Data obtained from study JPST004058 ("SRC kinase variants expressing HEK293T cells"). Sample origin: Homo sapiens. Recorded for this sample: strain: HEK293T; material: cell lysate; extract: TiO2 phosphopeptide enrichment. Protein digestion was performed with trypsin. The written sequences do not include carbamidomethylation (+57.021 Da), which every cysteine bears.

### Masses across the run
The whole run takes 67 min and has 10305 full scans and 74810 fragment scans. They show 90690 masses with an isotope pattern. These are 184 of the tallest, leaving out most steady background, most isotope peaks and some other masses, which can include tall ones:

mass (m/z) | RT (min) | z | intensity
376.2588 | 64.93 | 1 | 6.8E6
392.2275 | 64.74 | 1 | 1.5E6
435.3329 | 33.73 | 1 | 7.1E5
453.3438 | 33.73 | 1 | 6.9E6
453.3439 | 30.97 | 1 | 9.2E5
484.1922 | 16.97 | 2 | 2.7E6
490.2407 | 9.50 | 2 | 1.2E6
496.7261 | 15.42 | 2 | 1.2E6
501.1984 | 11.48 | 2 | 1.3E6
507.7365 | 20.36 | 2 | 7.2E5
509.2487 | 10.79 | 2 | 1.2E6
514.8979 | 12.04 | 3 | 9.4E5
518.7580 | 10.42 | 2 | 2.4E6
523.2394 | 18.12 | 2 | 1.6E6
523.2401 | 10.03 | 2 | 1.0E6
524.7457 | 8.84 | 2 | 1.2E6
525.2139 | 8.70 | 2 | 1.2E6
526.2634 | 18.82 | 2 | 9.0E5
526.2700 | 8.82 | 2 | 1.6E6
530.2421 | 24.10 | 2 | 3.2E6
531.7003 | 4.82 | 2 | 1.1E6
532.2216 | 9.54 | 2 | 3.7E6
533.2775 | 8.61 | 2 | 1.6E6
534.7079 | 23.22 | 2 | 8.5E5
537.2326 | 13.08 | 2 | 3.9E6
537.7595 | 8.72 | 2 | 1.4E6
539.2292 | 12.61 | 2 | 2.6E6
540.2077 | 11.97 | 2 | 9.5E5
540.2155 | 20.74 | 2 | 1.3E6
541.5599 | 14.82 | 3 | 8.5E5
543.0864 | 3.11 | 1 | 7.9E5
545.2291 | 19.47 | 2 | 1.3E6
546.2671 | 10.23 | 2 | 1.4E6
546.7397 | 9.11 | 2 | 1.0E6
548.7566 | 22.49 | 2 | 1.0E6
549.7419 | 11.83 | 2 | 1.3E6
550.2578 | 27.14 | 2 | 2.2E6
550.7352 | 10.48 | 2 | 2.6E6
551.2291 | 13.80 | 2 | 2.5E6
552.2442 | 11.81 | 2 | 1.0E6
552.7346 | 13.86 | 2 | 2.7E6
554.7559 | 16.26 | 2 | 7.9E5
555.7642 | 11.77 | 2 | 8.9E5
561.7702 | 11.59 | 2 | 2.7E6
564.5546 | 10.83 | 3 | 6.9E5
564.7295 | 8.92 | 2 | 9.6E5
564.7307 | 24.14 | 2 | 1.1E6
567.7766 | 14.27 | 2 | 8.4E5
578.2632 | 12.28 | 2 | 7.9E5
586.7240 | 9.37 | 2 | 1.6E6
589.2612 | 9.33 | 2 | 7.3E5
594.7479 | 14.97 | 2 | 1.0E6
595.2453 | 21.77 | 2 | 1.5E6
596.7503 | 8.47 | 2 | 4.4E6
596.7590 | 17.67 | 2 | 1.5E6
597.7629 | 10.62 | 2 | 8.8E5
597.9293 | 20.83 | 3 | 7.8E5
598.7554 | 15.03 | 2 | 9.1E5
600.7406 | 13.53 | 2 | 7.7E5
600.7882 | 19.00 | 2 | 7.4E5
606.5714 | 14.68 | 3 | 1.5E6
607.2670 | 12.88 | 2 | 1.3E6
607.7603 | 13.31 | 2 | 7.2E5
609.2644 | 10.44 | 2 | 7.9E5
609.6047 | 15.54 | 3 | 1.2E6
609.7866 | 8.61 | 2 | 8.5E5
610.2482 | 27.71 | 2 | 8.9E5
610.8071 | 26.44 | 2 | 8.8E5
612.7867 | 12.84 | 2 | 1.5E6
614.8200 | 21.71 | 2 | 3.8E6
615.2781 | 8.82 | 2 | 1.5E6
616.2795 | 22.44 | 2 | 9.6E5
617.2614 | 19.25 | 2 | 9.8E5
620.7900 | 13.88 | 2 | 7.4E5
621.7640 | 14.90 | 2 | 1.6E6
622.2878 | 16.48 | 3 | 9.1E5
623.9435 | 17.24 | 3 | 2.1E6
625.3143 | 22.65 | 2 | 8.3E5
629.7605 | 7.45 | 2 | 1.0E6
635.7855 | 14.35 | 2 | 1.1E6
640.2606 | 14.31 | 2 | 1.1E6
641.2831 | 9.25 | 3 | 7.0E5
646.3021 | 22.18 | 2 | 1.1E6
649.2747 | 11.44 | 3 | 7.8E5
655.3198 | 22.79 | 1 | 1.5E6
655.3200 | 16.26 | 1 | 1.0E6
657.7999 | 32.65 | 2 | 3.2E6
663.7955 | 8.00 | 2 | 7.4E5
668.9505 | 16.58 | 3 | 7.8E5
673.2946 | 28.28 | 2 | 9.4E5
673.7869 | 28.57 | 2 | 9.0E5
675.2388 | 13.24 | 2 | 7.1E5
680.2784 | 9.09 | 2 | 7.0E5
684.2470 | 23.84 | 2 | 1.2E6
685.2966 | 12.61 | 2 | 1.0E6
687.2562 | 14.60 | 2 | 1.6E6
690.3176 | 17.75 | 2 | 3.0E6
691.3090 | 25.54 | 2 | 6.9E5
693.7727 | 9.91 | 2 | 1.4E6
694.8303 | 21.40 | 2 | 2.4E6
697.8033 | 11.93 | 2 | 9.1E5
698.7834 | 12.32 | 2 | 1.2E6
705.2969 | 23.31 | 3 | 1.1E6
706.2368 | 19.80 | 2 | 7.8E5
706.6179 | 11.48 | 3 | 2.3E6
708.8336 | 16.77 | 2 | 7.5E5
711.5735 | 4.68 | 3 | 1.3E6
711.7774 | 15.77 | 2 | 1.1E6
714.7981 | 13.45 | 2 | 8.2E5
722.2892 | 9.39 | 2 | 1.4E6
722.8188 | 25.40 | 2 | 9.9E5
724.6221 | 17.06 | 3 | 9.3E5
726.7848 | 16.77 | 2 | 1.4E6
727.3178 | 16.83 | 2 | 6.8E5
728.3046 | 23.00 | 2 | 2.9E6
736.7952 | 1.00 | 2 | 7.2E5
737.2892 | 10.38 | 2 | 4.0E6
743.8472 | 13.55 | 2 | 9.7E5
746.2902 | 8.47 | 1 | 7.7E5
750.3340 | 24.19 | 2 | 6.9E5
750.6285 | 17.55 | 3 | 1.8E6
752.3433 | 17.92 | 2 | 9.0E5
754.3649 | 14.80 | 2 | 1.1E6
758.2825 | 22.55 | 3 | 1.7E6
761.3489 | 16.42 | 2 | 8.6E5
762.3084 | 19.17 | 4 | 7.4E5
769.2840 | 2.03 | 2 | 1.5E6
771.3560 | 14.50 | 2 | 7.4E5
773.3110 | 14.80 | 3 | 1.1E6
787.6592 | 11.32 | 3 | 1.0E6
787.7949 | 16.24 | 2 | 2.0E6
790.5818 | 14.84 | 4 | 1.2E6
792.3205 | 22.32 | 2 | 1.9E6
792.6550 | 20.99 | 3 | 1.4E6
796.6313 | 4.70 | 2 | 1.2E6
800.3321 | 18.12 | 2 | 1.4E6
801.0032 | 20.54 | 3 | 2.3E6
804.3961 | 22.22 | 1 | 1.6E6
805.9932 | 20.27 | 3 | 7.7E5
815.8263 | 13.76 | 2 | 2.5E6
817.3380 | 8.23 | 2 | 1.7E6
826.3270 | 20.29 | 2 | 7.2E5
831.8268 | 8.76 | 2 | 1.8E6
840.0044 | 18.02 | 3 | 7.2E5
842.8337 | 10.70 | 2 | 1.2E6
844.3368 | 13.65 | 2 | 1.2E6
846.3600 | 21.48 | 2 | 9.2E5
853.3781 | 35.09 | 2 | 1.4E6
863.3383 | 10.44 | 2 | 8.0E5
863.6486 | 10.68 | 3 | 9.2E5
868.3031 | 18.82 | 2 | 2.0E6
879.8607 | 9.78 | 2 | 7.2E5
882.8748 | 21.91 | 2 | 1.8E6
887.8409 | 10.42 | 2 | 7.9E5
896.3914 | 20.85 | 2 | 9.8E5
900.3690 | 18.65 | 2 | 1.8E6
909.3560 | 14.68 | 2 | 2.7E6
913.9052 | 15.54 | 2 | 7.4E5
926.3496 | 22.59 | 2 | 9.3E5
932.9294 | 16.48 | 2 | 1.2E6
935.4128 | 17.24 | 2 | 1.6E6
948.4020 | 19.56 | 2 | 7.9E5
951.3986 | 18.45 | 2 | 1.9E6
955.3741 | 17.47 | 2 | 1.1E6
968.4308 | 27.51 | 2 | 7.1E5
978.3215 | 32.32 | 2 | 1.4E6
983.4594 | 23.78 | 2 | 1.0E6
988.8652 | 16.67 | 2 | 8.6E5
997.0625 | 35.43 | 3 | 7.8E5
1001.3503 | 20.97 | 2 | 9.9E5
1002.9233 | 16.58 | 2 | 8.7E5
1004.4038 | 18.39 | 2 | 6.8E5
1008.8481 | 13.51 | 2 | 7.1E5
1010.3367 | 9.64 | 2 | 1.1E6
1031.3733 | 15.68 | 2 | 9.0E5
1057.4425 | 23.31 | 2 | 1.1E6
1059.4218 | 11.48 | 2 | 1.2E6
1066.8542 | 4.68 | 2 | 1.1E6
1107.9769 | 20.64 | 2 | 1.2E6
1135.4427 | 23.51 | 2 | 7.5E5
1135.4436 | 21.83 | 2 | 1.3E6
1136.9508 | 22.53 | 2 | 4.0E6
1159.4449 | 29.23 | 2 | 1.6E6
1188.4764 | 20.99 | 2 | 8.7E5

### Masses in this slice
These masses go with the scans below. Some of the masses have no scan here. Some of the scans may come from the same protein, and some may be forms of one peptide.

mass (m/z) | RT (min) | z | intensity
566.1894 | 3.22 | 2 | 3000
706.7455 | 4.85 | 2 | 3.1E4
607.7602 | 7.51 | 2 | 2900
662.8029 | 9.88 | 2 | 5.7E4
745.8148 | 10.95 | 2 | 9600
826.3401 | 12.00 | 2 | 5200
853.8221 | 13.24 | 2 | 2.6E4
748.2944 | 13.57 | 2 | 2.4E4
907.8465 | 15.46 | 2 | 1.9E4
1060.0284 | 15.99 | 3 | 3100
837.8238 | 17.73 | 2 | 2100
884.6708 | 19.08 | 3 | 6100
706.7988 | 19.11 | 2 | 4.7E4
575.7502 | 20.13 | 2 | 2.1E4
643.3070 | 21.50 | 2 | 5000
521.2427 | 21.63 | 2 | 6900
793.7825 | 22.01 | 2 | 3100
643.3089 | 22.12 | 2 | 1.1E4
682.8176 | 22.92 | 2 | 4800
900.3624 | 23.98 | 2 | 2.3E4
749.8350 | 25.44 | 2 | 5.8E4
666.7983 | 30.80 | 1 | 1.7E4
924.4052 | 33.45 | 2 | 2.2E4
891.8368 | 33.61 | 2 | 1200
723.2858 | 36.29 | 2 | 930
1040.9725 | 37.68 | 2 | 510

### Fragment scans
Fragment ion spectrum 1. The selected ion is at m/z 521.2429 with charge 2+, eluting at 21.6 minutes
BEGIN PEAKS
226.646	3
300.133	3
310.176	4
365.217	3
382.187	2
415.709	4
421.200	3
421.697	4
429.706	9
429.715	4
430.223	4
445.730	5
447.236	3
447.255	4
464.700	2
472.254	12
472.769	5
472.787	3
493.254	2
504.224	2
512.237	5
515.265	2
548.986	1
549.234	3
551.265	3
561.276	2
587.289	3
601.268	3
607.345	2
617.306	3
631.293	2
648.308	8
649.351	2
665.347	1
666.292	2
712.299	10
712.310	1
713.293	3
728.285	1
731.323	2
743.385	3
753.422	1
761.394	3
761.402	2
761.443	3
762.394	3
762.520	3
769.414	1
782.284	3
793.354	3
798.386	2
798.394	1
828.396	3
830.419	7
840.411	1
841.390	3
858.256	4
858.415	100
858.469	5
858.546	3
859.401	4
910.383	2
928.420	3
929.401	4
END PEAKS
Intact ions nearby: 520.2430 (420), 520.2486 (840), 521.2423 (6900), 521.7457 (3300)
Best hit: IS[+79.9663]LSNHYK (prob. 99%)
Labelled peaks: 310.18 = y2 | 415.71 = y7-H3PO4^2 | 447.24 = y3 | 464.70 = y7^2 | 472.25 = prec-H3PO4^2 | 512.24 = prec-H2O^2 | 561.28 = y4 | 648.31 = y5 | 743.39 = y6-H2O | 761.39 = y6 | 830.42 = y7-H3PO4 | 910.38 = y7-H2O

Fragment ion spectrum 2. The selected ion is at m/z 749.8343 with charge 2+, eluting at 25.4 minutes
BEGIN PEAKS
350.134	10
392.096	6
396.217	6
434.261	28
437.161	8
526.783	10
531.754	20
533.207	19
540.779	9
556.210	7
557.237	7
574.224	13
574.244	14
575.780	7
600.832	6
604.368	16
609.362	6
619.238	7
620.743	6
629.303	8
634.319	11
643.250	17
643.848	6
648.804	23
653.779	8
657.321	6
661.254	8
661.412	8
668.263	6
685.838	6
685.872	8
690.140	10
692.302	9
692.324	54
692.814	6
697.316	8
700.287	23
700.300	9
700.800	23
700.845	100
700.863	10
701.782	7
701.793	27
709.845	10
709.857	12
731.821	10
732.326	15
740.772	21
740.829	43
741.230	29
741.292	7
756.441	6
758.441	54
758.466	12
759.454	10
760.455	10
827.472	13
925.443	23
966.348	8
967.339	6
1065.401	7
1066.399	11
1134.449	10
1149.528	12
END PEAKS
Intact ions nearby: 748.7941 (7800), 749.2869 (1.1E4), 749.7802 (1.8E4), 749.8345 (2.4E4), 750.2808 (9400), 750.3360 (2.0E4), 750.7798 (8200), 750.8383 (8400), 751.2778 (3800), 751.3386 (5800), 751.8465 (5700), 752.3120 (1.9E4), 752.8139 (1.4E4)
Best hit: DSFSHS[+79.9663]PGAVSSLK (prob. 99%)
Labelled peaks: 350.13 = b3 | 392.10 = int(SHS[+79.9663]) | 434.26 = y4 | 437.16 = b4 | 531.75 = y10^2 | 533.21 = b10^2 | 556.21 = b5-H2O | 574.22 = b5 | 604.37 = y6 | 643.25 = b6-H3PO4 | 648.80 = y12^2 | 692.32 = y13^2 | 700.85 = prec-H3PO4^2 | 740.83 = prec-H2O^2 | 741.23 = b6 | 758.44 = y8 | 827.47 = y9-H3PO4 | 925.44 = y9 | 966.35 = b9 | 1065.40 = b10 | 1149.53 = y11

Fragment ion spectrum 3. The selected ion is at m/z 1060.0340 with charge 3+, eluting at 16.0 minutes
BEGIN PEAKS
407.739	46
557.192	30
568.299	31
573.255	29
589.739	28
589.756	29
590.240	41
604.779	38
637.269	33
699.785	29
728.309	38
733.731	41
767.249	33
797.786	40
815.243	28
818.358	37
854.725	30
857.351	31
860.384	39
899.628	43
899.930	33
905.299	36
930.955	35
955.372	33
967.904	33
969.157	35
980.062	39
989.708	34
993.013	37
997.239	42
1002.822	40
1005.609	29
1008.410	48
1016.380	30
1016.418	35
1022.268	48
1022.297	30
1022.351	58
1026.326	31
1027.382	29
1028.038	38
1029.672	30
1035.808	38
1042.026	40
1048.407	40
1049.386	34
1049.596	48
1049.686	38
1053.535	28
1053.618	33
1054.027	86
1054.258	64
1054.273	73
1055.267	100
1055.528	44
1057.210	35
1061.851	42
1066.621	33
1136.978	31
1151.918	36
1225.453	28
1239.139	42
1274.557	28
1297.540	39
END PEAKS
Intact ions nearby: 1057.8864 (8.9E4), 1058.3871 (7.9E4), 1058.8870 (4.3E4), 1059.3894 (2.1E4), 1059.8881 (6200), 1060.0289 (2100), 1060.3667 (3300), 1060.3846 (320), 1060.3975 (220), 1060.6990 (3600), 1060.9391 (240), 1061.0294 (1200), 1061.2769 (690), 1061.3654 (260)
Best hit: DSGNNS[+79.9663]GDQAT[+79.9663]EEEEGGYSCGTAESHDSK (prob. 20%); alternatively DS[+79.9663]GNNSGDQAT[+79.9663]EEEEGGYSCGTAESHDSK (prob. 10%); alternatively DS[+79.9663]GNNS[+79.9663]GDQATEEEEGGYSCGTAESHDSK (prob. 5%); alternatively none of these (prob. 65%)
The fragments leave the site open.
Labelled peaks (first sequence): 557.19 = b6-H3PO4 | 573.26 = y5 | 589.74 = y11^2 | 699.79 = y13^2 | 857.35 = y16^2 | 1026.33 = b10 | 1027.38 = prec-H3PO4^3 | 1054.03 = prec-H2O^3 | 1225.45 = y22-NH3^2

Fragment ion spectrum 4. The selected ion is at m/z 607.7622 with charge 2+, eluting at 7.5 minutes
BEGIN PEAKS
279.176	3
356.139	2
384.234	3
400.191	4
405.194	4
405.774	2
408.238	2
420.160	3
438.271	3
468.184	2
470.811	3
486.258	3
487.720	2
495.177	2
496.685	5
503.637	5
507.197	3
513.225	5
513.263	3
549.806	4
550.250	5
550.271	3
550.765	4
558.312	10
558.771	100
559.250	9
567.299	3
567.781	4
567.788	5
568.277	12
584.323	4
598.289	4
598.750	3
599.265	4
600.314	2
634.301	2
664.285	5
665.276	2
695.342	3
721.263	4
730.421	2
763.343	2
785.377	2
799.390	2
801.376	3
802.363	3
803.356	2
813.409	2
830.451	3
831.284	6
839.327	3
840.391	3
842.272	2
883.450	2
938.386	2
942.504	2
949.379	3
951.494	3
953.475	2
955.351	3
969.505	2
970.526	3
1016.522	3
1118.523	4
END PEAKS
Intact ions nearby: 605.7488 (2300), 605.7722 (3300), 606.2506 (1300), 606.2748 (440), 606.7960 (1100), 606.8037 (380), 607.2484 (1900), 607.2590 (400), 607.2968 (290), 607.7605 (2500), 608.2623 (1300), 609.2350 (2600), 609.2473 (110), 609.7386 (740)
Best hit: NRIS[+79.9663]NCSQR (prob. 90%)
Labelled peaks: 384.23 = b3 | 550.25 = y4 | 558.77 = prec-H3PO4^2 | 567.30 = b5-H3PO4 | 598.75 = prec-H2O^2 | 664.29 = y5 | 665.28 = b5 | 831.28 = y6

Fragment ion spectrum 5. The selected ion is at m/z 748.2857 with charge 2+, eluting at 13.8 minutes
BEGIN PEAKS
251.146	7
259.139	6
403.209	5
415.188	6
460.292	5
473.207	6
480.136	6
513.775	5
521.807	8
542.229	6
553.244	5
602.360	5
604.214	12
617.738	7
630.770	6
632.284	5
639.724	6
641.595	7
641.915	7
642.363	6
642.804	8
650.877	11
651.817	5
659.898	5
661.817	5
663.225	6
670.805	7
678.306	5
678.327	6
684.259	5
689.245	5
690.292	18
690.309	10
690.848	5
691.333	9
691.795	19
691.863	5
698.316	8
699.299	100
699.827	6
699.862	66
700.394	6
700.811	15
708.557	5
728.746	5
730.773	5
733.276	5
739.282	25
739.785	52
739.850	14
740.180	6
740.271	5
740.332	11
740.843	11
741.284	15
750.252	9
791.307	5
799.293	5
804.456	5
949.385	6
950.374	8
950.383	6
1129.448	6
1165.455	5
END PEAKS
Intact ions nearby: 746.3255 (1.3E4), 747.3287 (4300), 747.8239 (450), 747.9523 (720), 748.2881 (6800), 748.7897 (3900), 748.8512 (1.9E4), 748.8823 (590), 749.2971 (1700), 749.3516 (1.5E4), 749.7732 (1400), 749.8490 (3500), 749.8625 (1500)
Best hit: HLS[+79.9663]EGTNSY[+79.9663]ATR (prob. 80%); alternatively HLS[+79.9663]EGTNS[+79.9663]YATR (prob. 5%); alternatively none of these (prob. 15%)
The fragments leave the site open.
Labelled peaks (first sequence): 251.15 = b2 | 259.14 = y2-NH3 | 604.21 = b5 | 630.77 = y11-H3PO4^2 | 699.30 = prec-H3PO4^2 | 739.28 = prec-H2O^2 | 739.79 = prec-NH3^2 | 791.31 = y6 | 949.39 = y8 | 950.38 = y8 M+1

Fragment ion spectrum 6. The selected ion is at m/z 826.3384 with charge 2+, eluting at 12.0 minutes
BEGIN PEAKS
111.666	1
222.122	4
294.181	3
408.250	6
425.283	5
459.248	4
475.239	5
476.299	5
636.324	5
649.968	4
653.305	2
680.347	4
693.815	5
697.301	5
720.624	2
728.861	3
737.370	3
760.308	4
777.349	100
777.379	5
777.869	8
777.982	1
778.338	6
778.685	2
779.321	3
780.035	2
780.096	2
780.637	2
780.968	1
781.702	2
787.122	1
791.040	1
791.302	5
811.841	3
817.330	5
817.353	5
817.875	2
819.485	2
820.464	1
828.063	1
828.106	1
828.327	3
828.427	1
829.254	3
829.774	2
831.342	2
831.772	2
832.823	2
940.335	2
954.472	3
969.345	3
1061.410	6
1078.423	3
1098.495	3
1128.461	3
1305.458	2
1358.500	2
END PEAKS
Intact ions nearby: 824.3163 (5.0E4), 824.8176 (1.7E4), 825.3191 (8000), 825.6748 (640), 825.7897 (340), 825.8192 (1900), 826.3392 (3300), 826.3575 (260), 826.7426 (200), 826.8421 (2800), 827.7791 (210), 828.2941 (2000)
Best hit: RHLS[+79.9663]EGTNSY[+79.9663]ATR (prob. 70%); alternatively RHLSEGT[+79.9663]NSY[+79.9663]ATR (prob. 10%); alternatively none of these (prob. 20%)
The fragments leave the site open.
Labelled peaks (first sequence): 760.31 = b6 | 777.35 = prec-H3PO4^2 | 791.30 = y6 | 817.33 = prec-H2O^2 | 1078.42 = y9 | 1305.46 = b10 | 1358.50 = y11

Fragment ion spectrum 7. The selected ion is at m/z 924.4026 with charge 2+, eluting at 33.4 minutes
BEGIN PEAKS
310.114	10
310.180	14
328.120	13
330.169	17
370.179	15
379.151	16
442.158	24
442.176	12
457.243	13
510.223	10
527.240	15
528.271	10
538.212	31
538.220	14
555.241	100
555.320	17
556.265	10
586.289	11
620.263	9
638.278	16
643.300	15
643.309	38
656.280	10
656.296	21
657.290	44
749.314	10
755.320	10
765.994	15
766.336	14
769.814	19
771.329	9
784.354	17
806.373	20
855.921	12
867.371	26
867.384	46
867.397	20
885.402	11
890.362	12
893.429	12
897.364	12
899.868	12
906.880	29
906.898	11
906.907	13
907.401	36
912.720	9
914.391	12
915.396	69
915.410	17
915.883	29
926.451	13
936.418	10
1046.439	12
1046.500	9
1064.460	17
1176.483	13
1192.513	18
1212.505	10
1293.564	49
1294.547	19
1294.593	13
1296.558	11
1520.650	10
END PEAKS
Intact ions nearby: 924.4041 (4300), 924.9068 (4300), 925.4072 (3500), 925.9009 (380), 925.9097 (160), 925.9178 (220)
Best hit: NPDDITQEEYGEFYK (prob. 99%)
Labelled peaks: 310.18 = y2 | 330.17 = int(DIT) | 442.16 = b4 | 457.24 = y3 | 538.21 = b5-NH3 | 555.24 = b5 | 586.29 = y4 | 638.28 = b6-H2O | 643.31 = y5 | 656.30 = b6 | 766.34 = b7-H2O | 784.35 = b7 | 806.37 = y6 | 867.38 = y14^2 | 915.40 = prec-H2O^2 | 915.88 = prec-NH3^2 | 1046.44 = y8-H2O | 1064.46 = y8 | 1192.51 = y9 | 1293.56 = y10

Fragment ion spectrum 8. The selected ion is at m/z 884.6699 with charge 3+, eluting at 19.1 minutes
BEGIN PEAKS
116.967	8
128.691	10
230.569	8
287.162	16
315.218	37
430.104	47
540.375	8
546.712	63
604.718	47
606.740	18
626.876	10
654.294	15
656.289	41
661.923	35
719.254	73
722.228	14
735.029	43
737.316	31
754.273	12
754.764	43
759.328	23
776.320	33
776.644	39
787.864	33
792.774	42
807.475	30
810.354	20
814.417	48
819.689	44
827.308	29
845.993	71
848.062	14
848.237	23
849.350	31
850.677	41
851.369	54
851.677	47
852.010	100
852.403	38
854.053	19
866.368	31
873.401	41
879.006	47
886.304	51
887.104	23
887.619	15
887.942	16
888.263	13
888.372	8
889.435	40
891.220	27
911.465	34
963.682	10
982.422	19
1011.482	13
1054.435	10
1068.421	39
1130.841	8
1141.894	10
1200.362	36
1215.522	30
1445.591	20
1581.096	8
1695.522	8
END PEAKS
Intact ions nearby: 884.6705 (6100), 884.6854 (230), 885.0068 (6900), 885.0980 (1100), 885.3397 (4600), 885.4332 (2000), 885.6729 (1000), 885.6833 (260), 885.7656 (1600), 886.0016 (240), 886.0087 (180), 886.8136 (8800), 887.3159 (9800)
Best hit: S[+79.9663]NNS[+79.9663]RKSSADTEFSDECTTAER (prob. 20%); alternatively S[+79.9663]NNSRKS[+79.9663]SADTEFSDECTTAER (prob. 15%); alternatively S[+79.9663]NNSRKSS[+79.9663]ADTEFSDECTTAER (prob. 15%); alternatively none of these (prob. 50%)
The fragments leave the site open.
Labelled peaks (first sequence): 719.25 = b12^2 | 737.32 = y6 | 792.77 = b13^2 | 827.31 = b14-H2O^2 | 849.35 = y7-NH3 | 852.01 = prec-H3PO4^3 | 866.37 = y7 | 879.01 = prec-NH3^3 | 1068.42 = y9 | 1445.59 = y12

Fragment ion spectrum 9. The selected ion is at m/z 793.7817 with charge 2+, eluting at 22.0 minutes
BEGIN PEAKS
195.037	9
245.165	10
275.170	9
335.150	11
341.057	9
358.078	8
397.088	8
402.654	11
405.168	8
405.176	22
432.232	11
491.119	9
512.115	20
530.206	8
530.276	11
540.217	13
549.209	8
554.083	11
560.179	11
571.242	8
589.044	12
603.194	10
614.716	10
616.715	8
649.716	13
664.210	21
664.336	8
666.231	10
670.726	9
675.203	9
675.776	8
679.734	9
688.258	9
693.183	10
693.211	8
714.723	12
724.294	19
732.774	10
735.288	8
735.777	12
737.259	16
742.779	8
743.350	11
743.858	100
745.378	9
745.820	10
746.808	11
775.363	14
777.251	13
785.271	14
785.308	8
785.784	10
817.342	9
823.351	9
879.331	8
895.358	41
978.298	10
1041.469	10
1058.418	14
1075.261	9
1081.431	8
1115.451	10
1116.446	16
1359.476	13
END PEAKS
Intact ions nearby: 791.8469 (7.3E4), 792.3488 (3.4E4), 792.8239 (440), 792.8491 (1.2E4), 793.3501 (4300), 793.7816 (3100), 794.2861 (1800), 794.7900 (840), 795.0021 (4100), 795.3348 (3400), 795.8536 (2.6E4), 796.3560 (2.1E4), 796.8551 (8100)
Best hit: NNY[+79.9663]GYGNDGFDDR (prob. 99%)
Labelled peaks: 405.18 = y3 | 512.12 = b4-NH3 | 549.21 = y10-H2O^2 | 670.73 = y11-H2O^2 | 679.73 = y11^2 | 724.29 = y6 | 785.27 = prec-NH3^2 | 895.36 = y8 | 978.30 = b8 | 1058.42 = y9 | 1115.45 = y10

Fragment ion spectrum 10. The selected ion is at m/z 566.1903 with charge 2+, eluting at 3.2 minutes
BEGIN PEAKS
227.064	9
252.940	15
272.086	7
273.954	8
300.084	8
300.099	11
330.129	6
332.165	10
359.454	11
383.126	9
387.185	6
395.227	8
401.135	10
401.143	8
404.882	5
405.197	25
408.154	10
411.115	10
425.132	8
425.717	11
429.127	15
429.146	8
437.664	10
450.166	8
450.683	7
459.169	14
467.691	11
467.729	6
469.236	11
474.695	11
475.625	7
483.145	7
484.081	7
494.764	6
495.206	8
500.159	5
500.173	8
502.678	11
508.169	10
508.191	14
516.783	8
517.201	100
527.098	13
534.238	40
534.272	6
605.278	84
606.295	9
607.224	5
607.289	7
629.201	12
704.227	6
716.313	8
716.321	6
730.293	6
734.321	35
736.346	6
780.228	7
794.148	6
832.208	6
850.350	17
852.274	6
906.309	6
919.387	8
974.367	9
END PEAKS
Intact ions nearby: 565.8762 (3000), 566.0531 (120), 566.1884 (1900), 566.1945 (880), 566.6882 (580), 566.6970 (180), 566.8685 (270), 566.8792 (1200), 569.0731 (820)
Best hit: S[+79.9663]DDEAEEEK (prob. 99%)
Labelled peaks: 300.08 = b3-H3PO4 | 330.13 = int(EAE) | 387.19 = y3-H2O | 405.20 = y3 | 429.13 = b4-H3PO4 | 459.17 = int(EAEE) | 500.16 = b5-H3PO4 | 517.20 = prec-H3PO4^2 | 527.10 = b4 | 534.24 = y4 | 605.28 = y5 | 629.20 = b6-H3PO4 | 716.31 = y6-H2O | 734.32 = y6

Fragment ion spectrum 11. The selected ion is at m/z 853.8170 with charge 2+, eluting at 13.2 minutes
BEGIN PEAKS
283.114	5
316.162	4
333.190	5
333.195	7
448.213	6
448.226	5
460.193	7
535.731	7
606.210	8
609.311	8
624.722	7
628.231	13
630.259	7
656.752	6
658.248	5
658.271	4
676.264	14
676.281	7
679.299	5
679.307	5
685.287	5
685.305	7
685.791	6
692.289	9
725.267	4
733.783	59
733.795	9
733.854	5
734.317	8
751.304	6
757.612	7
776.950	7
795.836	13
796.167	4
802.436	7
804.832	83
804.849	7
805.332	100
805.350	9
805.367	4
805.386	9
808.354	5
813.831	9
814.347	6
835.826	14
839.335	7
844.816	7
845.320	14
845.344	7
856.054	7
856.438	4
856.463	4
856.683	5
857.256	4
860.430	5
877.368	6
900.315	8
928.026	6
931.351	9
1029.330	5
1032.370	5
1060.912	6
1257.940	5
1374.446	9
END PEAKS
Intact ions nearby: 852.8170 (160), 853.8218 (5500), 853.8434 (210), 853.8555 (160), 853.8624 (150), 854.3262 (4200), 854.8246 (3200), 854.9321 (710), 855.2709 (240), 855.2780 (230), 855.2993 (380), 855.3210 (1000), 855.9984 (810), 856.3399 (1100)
Best hit: [-17.0265]-QEPGGSHGS[+79.9663]ETEDTGR (prob. 85%); alternatively [-17.0265]-QEPGGSHGSET[+79.9663]EDTGR (prob. 10%)
The fragments leave the site open.
Labelled peaks (first sequence): 316.16 = y3-NH3 | 333.19 = y3 | 448.21 = y4 | 535.73 = y10-H3PO4^2 | 628.23 = y11^2 | 656.75 = y12^2 | 658.25 = b7-H2O | 676.26 = b7 | 725.27 = y14-NH3^2 | 733.78 = y14^2 | 804.83 = prec-H3PO4^2 | 805.33 = prec-H3PO4^2 M+1 | 844.82 = prec-H2O^2 | 845.32 = prec-NH3^2 | 931.35 = b10-H3PO4 | 1029.33 = b10 | 1374.45 = b13

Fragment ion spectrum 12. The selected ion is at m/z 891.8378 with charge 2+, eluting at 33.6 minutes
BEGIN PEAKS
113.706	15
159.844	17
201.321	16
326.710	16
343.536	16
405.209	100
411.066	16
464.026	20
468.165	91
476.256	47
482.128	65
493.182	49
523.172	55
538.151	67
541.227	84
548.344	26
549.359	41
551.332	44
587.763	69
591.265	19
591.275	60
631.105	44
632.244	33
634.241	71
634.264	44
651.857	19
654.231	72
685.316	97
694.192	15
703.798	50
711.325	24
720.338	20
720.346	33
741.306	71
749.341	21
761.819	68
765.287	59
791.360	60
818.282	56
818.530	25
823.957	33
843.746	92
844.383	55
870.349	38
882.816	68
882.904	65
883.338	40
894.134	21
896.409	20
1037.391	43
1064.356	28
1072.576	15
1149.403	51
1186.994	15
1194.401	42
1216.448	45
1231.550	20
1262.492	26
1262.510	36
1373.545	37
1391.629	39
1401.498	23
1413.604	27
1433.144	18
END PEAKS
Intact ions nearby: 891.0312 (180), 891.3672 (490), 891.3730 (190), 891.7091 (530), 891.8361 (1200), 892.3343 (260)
Best hit: MEMELDY[+79.9663]AEDATER (prob. 90%)
Labelled peaks: 405.21 = y3 | 476.26 = y4 | 591.28 = y5 | 634.26 = b5 | 791.36 = y7 | 882.82 = prec-H2O^2 | 1149.40 = y9 | 1262.49 = y10 | 1373.55 = y11-H2O

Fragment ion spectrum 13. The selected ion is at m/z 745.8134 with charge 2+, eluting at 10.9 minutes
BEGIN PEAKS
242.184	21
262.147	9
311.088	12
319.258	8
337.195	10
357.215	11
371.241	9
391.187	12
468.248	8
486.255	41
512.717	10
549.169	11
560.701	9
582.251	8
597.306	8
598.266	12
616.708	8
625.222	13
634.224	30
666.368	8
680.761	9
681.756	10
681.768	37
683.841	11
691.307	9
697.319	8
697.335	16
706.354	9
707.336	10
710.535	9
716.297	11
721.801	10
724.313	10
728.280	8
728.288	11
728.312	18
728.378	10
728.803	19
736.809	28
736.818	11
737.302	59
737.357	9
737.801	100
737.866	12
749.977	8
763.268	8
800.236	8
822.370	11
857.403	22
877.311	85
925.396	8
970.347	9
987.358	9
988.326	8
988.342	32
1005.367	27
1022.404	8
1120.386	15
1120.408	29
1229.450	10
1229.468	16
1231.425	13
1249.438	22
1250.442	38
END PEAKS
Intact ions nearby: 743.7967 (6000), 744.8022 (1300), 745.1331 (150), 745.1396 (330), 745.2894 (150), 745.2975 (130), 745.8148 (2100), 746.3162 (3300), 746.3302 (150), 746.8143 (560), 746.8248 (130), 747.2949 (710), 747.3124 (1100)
Best hit: KLEDQNEY[+79.9663]ESR (prob. 99%)
Labelled peaks: 242.18 = b2 | 262.15 = y2 | 391.19 = y3 | 468.25 = b4-H2O | 486.26 = b4 | 560.70 = y8^2 | 616.71 = y9-NH3^2 | 625.22 = y9^2 | 634.22 = y4 | 681.77 = y10^2 | 736.81 = prec-H2O^2 | 737.30 = prec-NH3^2 | 737.80 = prec-NH3^2 M+1 | 763.27 = y5 | 857.40 = b7 | 877.31 = y6 | 987.36 = y7-H2O | 988.34 = y7-NH3 | 1005.37 = y7 | 1120.39 = y8 | 1229.47 = b9 | 1231.43 = y9-H2O | 1249.44 = y9

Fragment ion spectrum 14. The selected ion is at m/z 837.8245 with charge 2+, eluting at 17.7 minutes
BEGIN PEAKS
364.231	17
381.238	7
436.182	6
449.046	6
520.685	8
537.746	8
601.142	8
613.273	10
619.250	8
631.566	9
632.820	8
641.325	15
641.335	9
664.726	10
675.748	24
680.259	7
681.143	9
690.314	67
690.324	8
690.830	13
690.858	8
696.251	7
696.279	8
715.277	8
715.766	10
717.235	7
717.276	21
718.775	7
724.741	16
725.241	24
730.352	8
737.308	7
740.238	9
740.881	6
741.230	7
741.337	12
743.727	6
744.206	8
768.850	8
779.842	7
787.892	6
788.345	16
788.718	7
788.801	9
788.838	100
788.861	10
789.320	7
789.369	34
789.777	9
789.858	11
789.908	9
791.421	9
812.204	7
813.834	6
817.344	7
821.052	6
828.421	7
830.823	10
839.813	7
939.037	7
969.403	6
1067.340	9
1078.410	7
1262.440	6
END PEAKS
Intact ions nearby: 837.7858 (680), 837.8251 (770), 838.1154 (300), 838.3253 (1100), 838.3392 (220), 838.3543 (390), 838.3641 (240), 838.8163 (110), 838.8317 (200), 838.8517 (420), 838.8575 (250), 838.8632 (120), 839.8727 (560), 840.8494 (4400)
Best hit: IIHEDGYS[+79.9663]EDECK (prob. 90%); alternatively IIHEDGY[+79.9663]SEDECK (prob. 10%)
The fragments leave the site open.
Labelled peaks (first sequence): 364.23 = b3 | 436.18 = y3 | 675.75 = b11-H2O^2 | 680.26 = y5 | 715.77 = b12-H3PO4^2 | 724.74 = y11^2 | 725.24 = y11^2 M+1 | 788.84 = prec-H3PO4^2 | 1067.34 = y8

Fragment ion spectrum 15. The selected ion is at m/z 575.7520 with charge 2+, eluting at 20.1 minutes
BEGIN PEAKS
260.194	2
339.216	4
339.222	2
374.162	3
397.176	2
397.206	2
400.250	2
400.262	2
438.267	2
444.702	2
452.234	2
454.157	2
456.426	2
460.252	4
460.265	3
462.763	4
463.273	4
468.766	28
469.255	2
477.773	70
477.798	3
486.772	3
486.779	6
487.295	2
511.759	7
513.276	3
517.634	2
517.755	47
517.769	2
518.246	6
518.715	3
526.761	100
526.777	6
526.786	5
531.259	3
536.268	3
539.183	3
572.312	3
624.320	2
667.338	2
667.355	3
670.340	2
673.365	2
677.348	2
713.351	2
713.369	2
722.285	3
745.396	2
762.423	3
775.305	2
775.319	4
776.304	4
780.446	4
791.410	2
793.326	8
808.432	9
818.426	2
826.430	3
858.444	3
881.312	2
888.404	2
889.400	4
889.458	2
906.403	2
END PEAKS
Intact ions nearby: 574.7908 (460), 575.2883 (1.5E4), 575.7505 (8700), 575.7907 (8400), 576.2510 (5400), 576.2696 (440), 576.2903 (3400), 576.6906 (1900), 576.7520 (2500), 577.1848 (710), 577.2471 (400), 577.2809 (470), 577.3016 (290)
Best hit: RLS[+79.9663]ESS[+79.9663]ALK (prob. 55%); alternatively RLS[+79.9663]ES[+79.9663]SALK (prob. 25%); alternatively RLSES[+79.9663]S[+79.9663]ALK (prob. 15%)
The fragments leave the site open.
Labelled peaks (first sequence): 260.19 = y2 | 339.22 = b3-H3PO4 | 400.25 = y4-H3PO4 | 487.30 = y5-H3PO4 | 526.76 = prec-H3PO4^2 | 722.29 = b6-H3PO4 | 793.33 = b7-H3PO4 | 881.31 = y7 | 906.40 = b8-H3PO4

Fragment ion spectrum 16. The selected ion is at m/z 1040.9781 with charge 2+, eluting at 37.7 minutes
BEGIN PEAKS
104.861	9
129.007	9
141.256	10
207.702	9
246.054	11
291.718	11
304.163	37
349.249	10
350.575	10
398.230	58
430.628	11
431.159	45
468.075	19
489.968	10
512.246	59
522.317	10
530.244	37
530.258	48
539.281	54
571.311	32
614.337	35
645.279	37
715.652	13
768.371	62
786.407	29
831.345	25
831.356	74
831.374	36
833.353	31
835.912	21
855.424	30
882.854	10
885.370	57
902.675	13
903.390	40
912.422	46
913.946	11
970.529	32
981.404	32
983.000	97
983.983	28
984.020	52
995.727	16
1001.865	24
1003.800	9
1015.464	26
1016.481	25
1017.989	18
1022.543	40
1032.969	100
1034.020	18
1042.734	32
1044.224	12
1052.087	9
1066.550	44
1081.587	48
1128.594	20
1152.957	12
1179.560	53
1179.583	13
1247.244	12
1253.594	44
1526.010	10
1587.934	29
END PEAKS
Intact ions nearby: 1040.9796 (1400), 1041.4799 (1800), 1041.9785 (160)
Best hit: AAVQELS[+79.9663]SSILAGEDPEER (prob. 40%); alternatively AAVQELSS[+79.9663]SILAGEDPEER (prob. 25%); alternatively AAVQELSSS[+79.9663]ILAGEDPEER (prob. 25%)
The fragments leave the site open.
Labelled peaks (first sequence): 304.16 = y2 | 512.25 = y4-H2O | 530.26 = y4 | 645.28 = y5 | 831.35 = y7 | 855.42 = b9-H3PO4 | 1015.46 = y9 | 1081.59 = b11-H3PO4 | 1179.56 = b11

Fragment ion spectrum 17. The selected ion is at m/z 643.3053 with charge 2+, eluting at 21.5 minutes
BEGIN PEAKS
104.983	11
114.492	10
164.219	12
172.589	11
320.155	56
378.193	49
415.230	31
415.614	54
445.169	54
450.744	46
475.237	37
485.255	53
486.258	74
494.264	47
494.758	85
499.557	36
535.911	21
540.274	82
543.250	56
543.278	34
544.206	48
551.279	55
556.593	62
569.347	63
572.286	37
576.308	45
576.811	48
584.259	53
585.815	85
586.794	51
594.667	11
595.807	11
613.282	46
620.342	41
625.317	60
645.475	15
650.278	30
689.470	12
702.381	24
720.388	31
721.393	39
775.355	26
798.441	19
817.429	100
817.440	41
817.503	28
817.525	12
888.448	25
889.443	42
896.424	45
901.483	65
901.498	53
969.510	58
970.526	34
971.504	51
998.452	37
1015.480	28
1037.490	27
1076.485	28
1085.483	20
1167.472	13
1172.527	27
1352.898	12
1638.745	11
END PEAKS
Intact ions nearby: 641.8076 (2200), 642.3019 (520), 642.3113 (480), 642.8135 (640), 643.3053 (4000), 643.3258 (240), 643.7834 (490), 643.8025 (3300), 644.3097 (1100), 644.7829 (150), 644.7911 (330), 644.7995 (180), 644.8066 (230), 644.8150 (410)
Best hit: ISST[+79.9663]PTTETIR (prob. 90%)
Labelled peaks: 450.74 = y8-H3PO4^2 | 494.26 = y9-H3PO4^2 | 543.25 = y9^2 | 702.38 = y6-H2O | 720.39 = y6 | 817.44 = y7 | 998.45 = y8 | 1085.48 = y9 | 1172.53 = y10

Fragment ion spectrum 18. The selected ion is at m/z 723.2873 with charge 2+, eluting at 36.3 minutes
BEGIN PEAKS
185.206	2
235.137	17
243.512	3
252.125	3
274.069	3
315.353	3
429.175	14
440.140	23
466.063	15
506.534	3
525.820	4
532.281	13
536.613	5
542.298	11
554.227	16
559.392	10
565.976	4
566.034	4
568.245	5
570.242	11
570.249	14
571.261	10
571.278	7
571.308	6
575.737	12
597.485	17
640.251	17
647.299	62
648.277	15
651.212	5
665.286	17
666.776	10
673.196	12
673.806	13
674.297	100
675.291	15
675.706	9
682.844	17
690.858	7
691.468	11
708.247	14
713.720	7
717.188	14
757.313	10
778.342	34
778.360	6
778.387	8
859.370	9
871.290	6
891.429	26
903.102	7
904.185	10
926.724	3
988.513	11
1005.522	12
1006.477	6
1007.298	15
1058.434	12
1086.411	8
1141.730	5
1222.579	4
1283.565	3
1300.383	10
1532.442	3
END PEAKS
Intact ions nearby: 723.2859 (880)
Best hit: GST[+79.9663]DNLMDDIER (prob. 70%); alternatively GS[+79.9663]TDNLMDDIER (prob. 20%)
The fragments leave the site open.
Labelled peaks (first sequence): 532.28 = y4 | 570.25 = b6-H3PO4 | 647.30 = y5 | 651.21 = b6-NH3 | 674.30 = prec-H3PO4^2 | 778.34 = y6 | 891.43 = y7

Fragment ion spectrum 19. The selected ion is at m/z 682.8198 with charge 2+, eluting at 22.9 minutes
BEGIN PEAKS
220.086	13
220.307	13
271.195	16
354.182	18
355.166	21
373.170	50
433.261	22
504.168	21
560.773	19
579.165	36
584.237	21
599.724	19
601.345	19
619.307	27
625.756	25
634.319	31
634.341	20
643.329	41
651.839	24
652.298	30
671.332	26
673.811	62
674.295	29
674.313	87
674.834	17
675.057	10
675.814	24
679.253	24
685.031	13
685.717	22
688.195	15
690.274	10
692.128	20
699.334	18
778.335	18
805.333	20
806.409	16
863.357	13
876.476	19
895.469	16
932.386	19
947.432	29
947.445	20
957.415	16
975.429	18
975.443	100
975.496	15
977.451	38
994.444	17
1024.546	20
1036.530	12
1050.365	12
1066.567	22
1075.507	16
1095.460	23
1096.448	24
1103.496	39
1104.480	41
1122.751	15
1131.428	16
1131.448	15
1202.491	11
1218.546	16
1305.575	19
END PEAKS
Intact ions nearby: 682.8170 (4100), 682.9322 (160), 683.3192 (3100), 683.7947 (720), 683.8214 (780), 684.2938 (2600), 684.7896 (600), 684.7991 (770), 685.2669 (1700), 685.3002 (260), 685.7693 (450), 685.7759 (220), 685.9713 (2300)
Best hit: RLYY[+79.9663]EGLQDK (prob. 99%)
Labelled peaks: 373.17 = y3-NH3 | 433.26 = b3 | 671.33 = y6-H2O | 673.81 = prec-H2O^2 | 674.30 = prec-NH3^2 | 674.31 = prec-H2O^2 M+1 | 805.33 = b5 | 932.39 = y7 | 947.45 = a7 | 957.42 = b7-H2O | 975.43 = b7 | 1075.51 = a8 | 1095.46 = y8 | 1103.50 = b8 | 1218.55 = b9

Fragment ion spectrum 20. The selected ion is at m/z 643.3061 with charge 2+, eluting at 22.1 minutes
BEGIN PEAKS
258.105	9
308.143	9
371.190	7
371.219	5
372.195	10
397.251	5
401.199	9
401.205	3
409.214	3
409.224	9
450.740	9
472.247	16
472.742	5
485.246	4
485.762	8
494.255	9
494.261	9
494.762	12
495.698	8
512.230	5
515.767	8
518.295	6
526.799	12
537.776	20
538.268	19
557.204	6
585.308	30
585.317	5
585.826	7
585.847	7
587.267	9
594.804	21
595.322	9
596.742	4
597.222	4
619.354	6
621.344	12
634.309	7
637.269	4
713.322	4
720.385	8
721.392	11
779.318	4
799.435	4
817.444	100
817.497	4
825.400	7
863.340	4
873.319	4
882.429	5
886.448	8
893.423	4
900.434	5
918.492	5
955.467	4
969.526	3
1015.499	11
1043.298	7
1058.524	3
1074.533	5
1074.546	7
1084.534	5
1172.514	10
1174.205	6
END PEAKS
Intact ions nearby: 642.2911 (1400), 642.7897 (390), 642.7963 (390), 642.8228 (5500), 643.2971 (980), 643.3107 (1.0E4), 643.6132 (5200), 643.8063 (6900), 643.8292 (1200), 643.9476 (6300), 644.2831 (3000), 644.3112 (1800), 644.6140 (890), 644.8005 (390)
The same precursor as scan 17. A modification may sit on another residue here, which would move the fragments between the two sites. Shared peaks include that scan's y6, y7 and y10.
Best hit: ISS[+79.9663]TPTTETIR (prob. 55%); alternatively ISST[+79.9663]PTTETIR (prob. 30%); alternatively IS[+79.9663]STPTTETIR (prob. 10%)
The fragments leave the site open.
Labelled peaks (first sequence): 371.19 = b4-H3PO4 | 401.21 = int(TPTT) | 409.22 = y7^2 | 450.74 = y8-H2O^2 | 494.26 = y9-H3PO4^2 | 518.30 = y4 | 537.78 = y10-H3PO4^2 | 634.31 = prec-H2O^2 | 720.39 = y6 | 799.44 = y7-H2O | 817.44 = y7 | 900.43 = b9-H3PO4 | 918.49 = y8 | 1074.55 = y10-H3PO4 | 1172.51 = y10

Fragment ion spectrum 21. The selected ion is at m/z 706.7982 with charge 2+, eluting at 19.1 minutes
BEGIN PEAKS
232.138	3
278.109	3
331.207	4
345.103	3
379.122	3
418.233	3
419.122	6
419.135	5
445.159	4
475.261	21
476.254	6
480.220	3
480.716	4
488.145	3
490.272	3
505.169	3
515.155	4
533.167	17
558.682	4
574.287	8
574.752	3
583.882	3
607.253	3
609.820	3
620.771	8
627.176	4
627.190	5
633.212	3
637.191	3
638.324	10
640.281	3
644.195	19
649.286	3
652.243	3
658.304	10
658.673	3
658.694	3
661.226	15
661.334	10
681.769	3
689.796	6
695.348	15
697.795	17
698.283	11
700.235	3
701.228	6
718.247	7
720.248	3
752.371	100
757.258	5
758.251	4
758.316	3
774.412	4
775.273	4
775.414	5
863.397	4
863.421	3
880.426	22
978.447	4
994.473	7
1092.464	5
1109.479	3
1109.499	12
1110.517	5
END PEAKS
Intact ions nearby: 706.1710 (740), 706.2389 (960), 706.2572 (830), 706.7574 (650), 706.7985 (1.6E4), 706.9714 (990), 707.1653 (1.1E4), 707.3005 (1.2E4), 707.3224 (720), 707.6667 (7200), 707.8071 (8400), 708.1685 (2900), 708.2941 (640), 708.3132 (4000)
Best hit: DGMDNQGGYGSVGR (prob. 99%)
Labelled peaks: 232.14 = y2 | 331.21 = y3 | 419.12 = b4 | 475.26 = y5 | 505.17 = a5 | 515.16 = b5-H2O | 533.17 = b5 | 620.77 = y12^2 | 638.32 = y6 | 640.28 = y13-H2O^2 | 644.20 = b6-NH3 | 649.29 = y13^2 | 661.23 = b6 | 695.35 = y7 | 697.80 = prec-H2O^2 | 698.28 = prec-NH3^2 | 700.24 = b7-H2O | 701.23 = b7-NH3 | 718.25 = b7 | 752.37 = y8 | 757.26 = b8-H2O | 758.25 = b8-NH3 | 775.27 = b8 | 863.40 = y9-NH3 | 880.43 = y9 | 994.47 = y10 | 1092.46 = y11-NH3 | 1109.50 = y11

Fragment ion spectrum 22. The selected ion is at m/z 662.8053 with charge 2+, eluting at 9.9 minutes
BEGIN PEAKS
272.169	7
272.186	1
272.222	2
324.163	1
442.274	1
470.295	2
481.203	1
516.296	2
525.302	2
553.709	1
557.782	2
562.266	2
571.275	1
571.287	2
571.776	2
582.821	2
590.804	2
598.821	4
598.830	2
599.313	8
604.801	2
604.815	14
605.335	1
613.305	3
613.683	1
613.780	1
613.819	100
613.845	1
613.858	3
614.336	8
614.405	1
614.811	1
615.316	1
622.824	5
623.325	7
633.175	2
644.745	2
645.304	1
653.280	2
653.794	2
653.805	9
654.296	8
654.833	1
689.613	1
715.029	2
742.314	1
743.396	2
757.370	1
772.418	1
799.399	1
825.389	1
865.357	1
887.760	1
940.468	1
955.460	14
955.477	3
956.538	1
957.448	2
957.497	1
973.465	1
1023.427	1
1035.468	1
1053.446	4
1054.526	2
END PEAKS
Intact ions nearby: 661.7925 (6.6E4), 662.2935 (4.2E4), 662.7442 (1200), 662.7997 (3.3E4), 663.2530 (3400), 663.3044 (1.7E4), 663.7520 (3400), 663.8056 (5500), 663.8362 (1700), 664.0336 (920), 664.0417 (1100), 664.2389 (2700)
Best hit: IRAENGTGSS[+79.9663]PR (prob. 80%); alternatively IRAENGTGS[+79.9663]SPR (prob. 10%)
The fragments leave the site open.
Labelled peaks (first sequence): 272.17 = y2 | 613.82 = prec-H3PO4^2 | 623.33 = b6-H2O | 653.79 = prec-H2O^2 | 654.30 = prec-NH3^2 | 757.37 = y8-H3PO4 | 799.40 = b8 | 955.46 = b10-H3PO4 | 957.45 = y10-H3PO4 | 1053.45 = b10

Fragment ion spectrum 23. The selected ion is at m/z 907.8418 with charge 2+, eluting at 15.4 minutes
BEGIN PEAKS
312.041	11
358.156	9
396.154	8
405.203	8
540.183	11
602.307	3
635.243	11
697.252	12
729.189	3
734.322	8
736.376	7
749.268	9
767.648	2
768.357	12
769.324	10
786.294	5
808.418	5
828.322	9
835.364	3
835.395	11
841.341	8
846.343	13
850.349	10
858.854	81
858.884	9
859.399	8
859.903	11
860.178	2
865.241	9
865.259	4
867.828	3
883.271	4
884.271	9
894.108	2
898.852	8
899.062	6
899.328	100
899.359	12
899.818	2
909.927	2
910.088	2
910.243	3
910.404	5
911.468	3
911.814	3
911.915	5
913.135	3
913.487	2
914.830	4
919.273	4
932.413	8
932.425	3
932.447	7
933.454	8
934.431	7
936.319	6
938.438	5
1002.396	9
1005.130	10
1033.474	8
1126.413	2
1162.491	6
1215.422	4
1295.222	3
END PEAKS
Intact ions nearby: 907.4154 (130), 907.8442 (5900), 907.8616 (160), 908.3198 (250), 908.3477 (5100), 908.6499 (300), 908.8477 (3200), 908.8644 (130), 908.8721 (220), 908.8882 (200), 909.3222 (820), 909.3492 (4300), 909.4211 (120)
Best hit: CTSHS[+79.9663]ETPTVDDEEK (prob. 60%); alternatively CTS[+79.9663]HSETPTVDDEEK (prob. 30%); alternatively CT[+79.9663]SHSETPTVDDEEK (prob. 5%)
The fragments leave the site open.
Labelled peaks (first sequence): 405.20 = y3 | 635.24 = y5 | 734.32 = y6 | 835.36 = y7 | 858.85 = prec-H3PO4^2 | 865.26 = b7-H2O | 883.27 = b7 | 898.85 = prec-H2O^2 | 899.33 = prec-NH3^2 | 899.36 = prec-H2O^2 M+1 | 932.43 = y8 | 1033.47 = y9 | 1162.49 = y10

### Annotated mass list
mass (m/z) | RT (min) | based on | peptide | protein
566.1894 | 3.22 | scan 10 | S[+79.9663]DDEAEEEK | HSP90AB1 (or a close relative)
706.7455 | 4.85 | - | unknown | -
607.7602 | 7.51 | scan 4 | NRIS[+79.9663]NCSQR | KIF7
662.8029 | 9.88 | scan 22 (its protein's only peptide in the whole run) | IRAENGTGSS[+79.9663]PR (site uncertain) | EXOSC5 (rests on one peptide)
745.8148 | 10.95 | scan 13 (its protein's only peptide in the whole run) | KLEDQNEY[+79.9663]ESR | OSBPL9 (rests on one peptide)
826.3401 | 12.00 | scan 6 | RHLS[+79.9663]EGTNSY[+79.9663]ATR (site uncertain) | MORC3
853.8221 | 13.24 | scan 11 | [-17.0265]-QEPGGSHGS[+79.9663]ETEDTGR (site uncertain) | GPATCH8
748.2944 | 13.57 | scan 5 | HLS[+79.9663]EGTNSY[+79.9663]ATR (site uncertain) | MORC3
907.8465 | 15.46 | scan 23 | CTSHS[+79.9663]ETPTVDDEEK (site uncertain) | SVIL
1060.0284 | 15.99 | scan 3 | DSGNNS[+79.9663]GDQAT[+79.9663]EEEEGGYSCGTAESHDSK (only a guess) | TGS1, if the peptide is right
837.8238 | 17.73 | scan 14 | IIHEDGYS[+79.9663]EDECK (site uncertain) | GNAI3
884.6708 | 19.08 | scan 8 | S[+79.9663]NNS[+79.9663]RKSSADTEFSDECTTAER (only a guess) | YTHDC2, if the peptide is right
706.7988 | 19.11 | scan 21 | DGMDNQGGYGSVGR | HNRNPH3
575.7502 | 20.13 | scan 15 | RLS[+79.9663]ESS[+79.9663]ALK (site uncertain) | WRNIP1
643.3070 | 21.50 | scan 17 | ISST[+79.9663]PTTETIR | ATAD5
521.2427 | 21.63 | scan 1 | IS[+79.9663]LSNHYK | OSBPL11
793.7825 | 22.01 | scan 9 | NNY[+79.9663]GYGNDGFDDR | HNRNPH3
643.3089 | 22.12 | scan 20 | ISS[+79.9663]TPTTETIR (site uncertain) | ATAD5
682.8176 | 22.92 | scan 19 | RLYY[+79.9663]EGLQDK | HGS
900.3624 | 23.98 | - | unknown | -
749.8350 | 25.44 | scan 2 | DSFSHS[+79.9663]PGAVSSLK | WDCP
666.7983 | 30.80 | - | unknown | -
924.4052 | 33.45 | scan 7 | NPDDITQEEYGEFYK | HSP90AB1
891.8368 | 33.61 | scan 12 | MEMELDY[+79.9663]AEDATER | GPATCH8
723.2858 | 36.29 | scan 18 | GST[+79.9663]DNLMDDIER (site uncertain) | CCT8
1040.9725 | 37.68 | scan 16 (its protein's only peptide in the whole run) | AAVQELS[+79.9663]SSILAGEDPEER (site uncertain) | PSEN1 (rests on one peptide)

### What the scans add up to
- Scans 5 and 6: 2 peptides of MORC family CW-type zinc finger protein 3 (MORC3, Q14149). These scans cover residues 511-523 of its 939 residues.
- Scans 7 and 10: 2 peptides of Heat shock protein HSP 90-beta (HSP90AB1, P08238). These scans cover residues 226-234 and 292-306 of its 724 residues. 1 of the peptides could also come from a close relative.
- Scans 9 and 21: 2 peptides of Heterogeneous nuclear ribonucleoprotein H3 (HNRNPH3, P31942). These scans cover residues 157-169 and 288-301 of its 346 residues.
- Scans 11 and 12: 2 peptides of G patch domain-containing protein 8 (GPATCH8, Q9UKJ3). These scans cover residues 84-97 and 645-660 of its 1502 residues.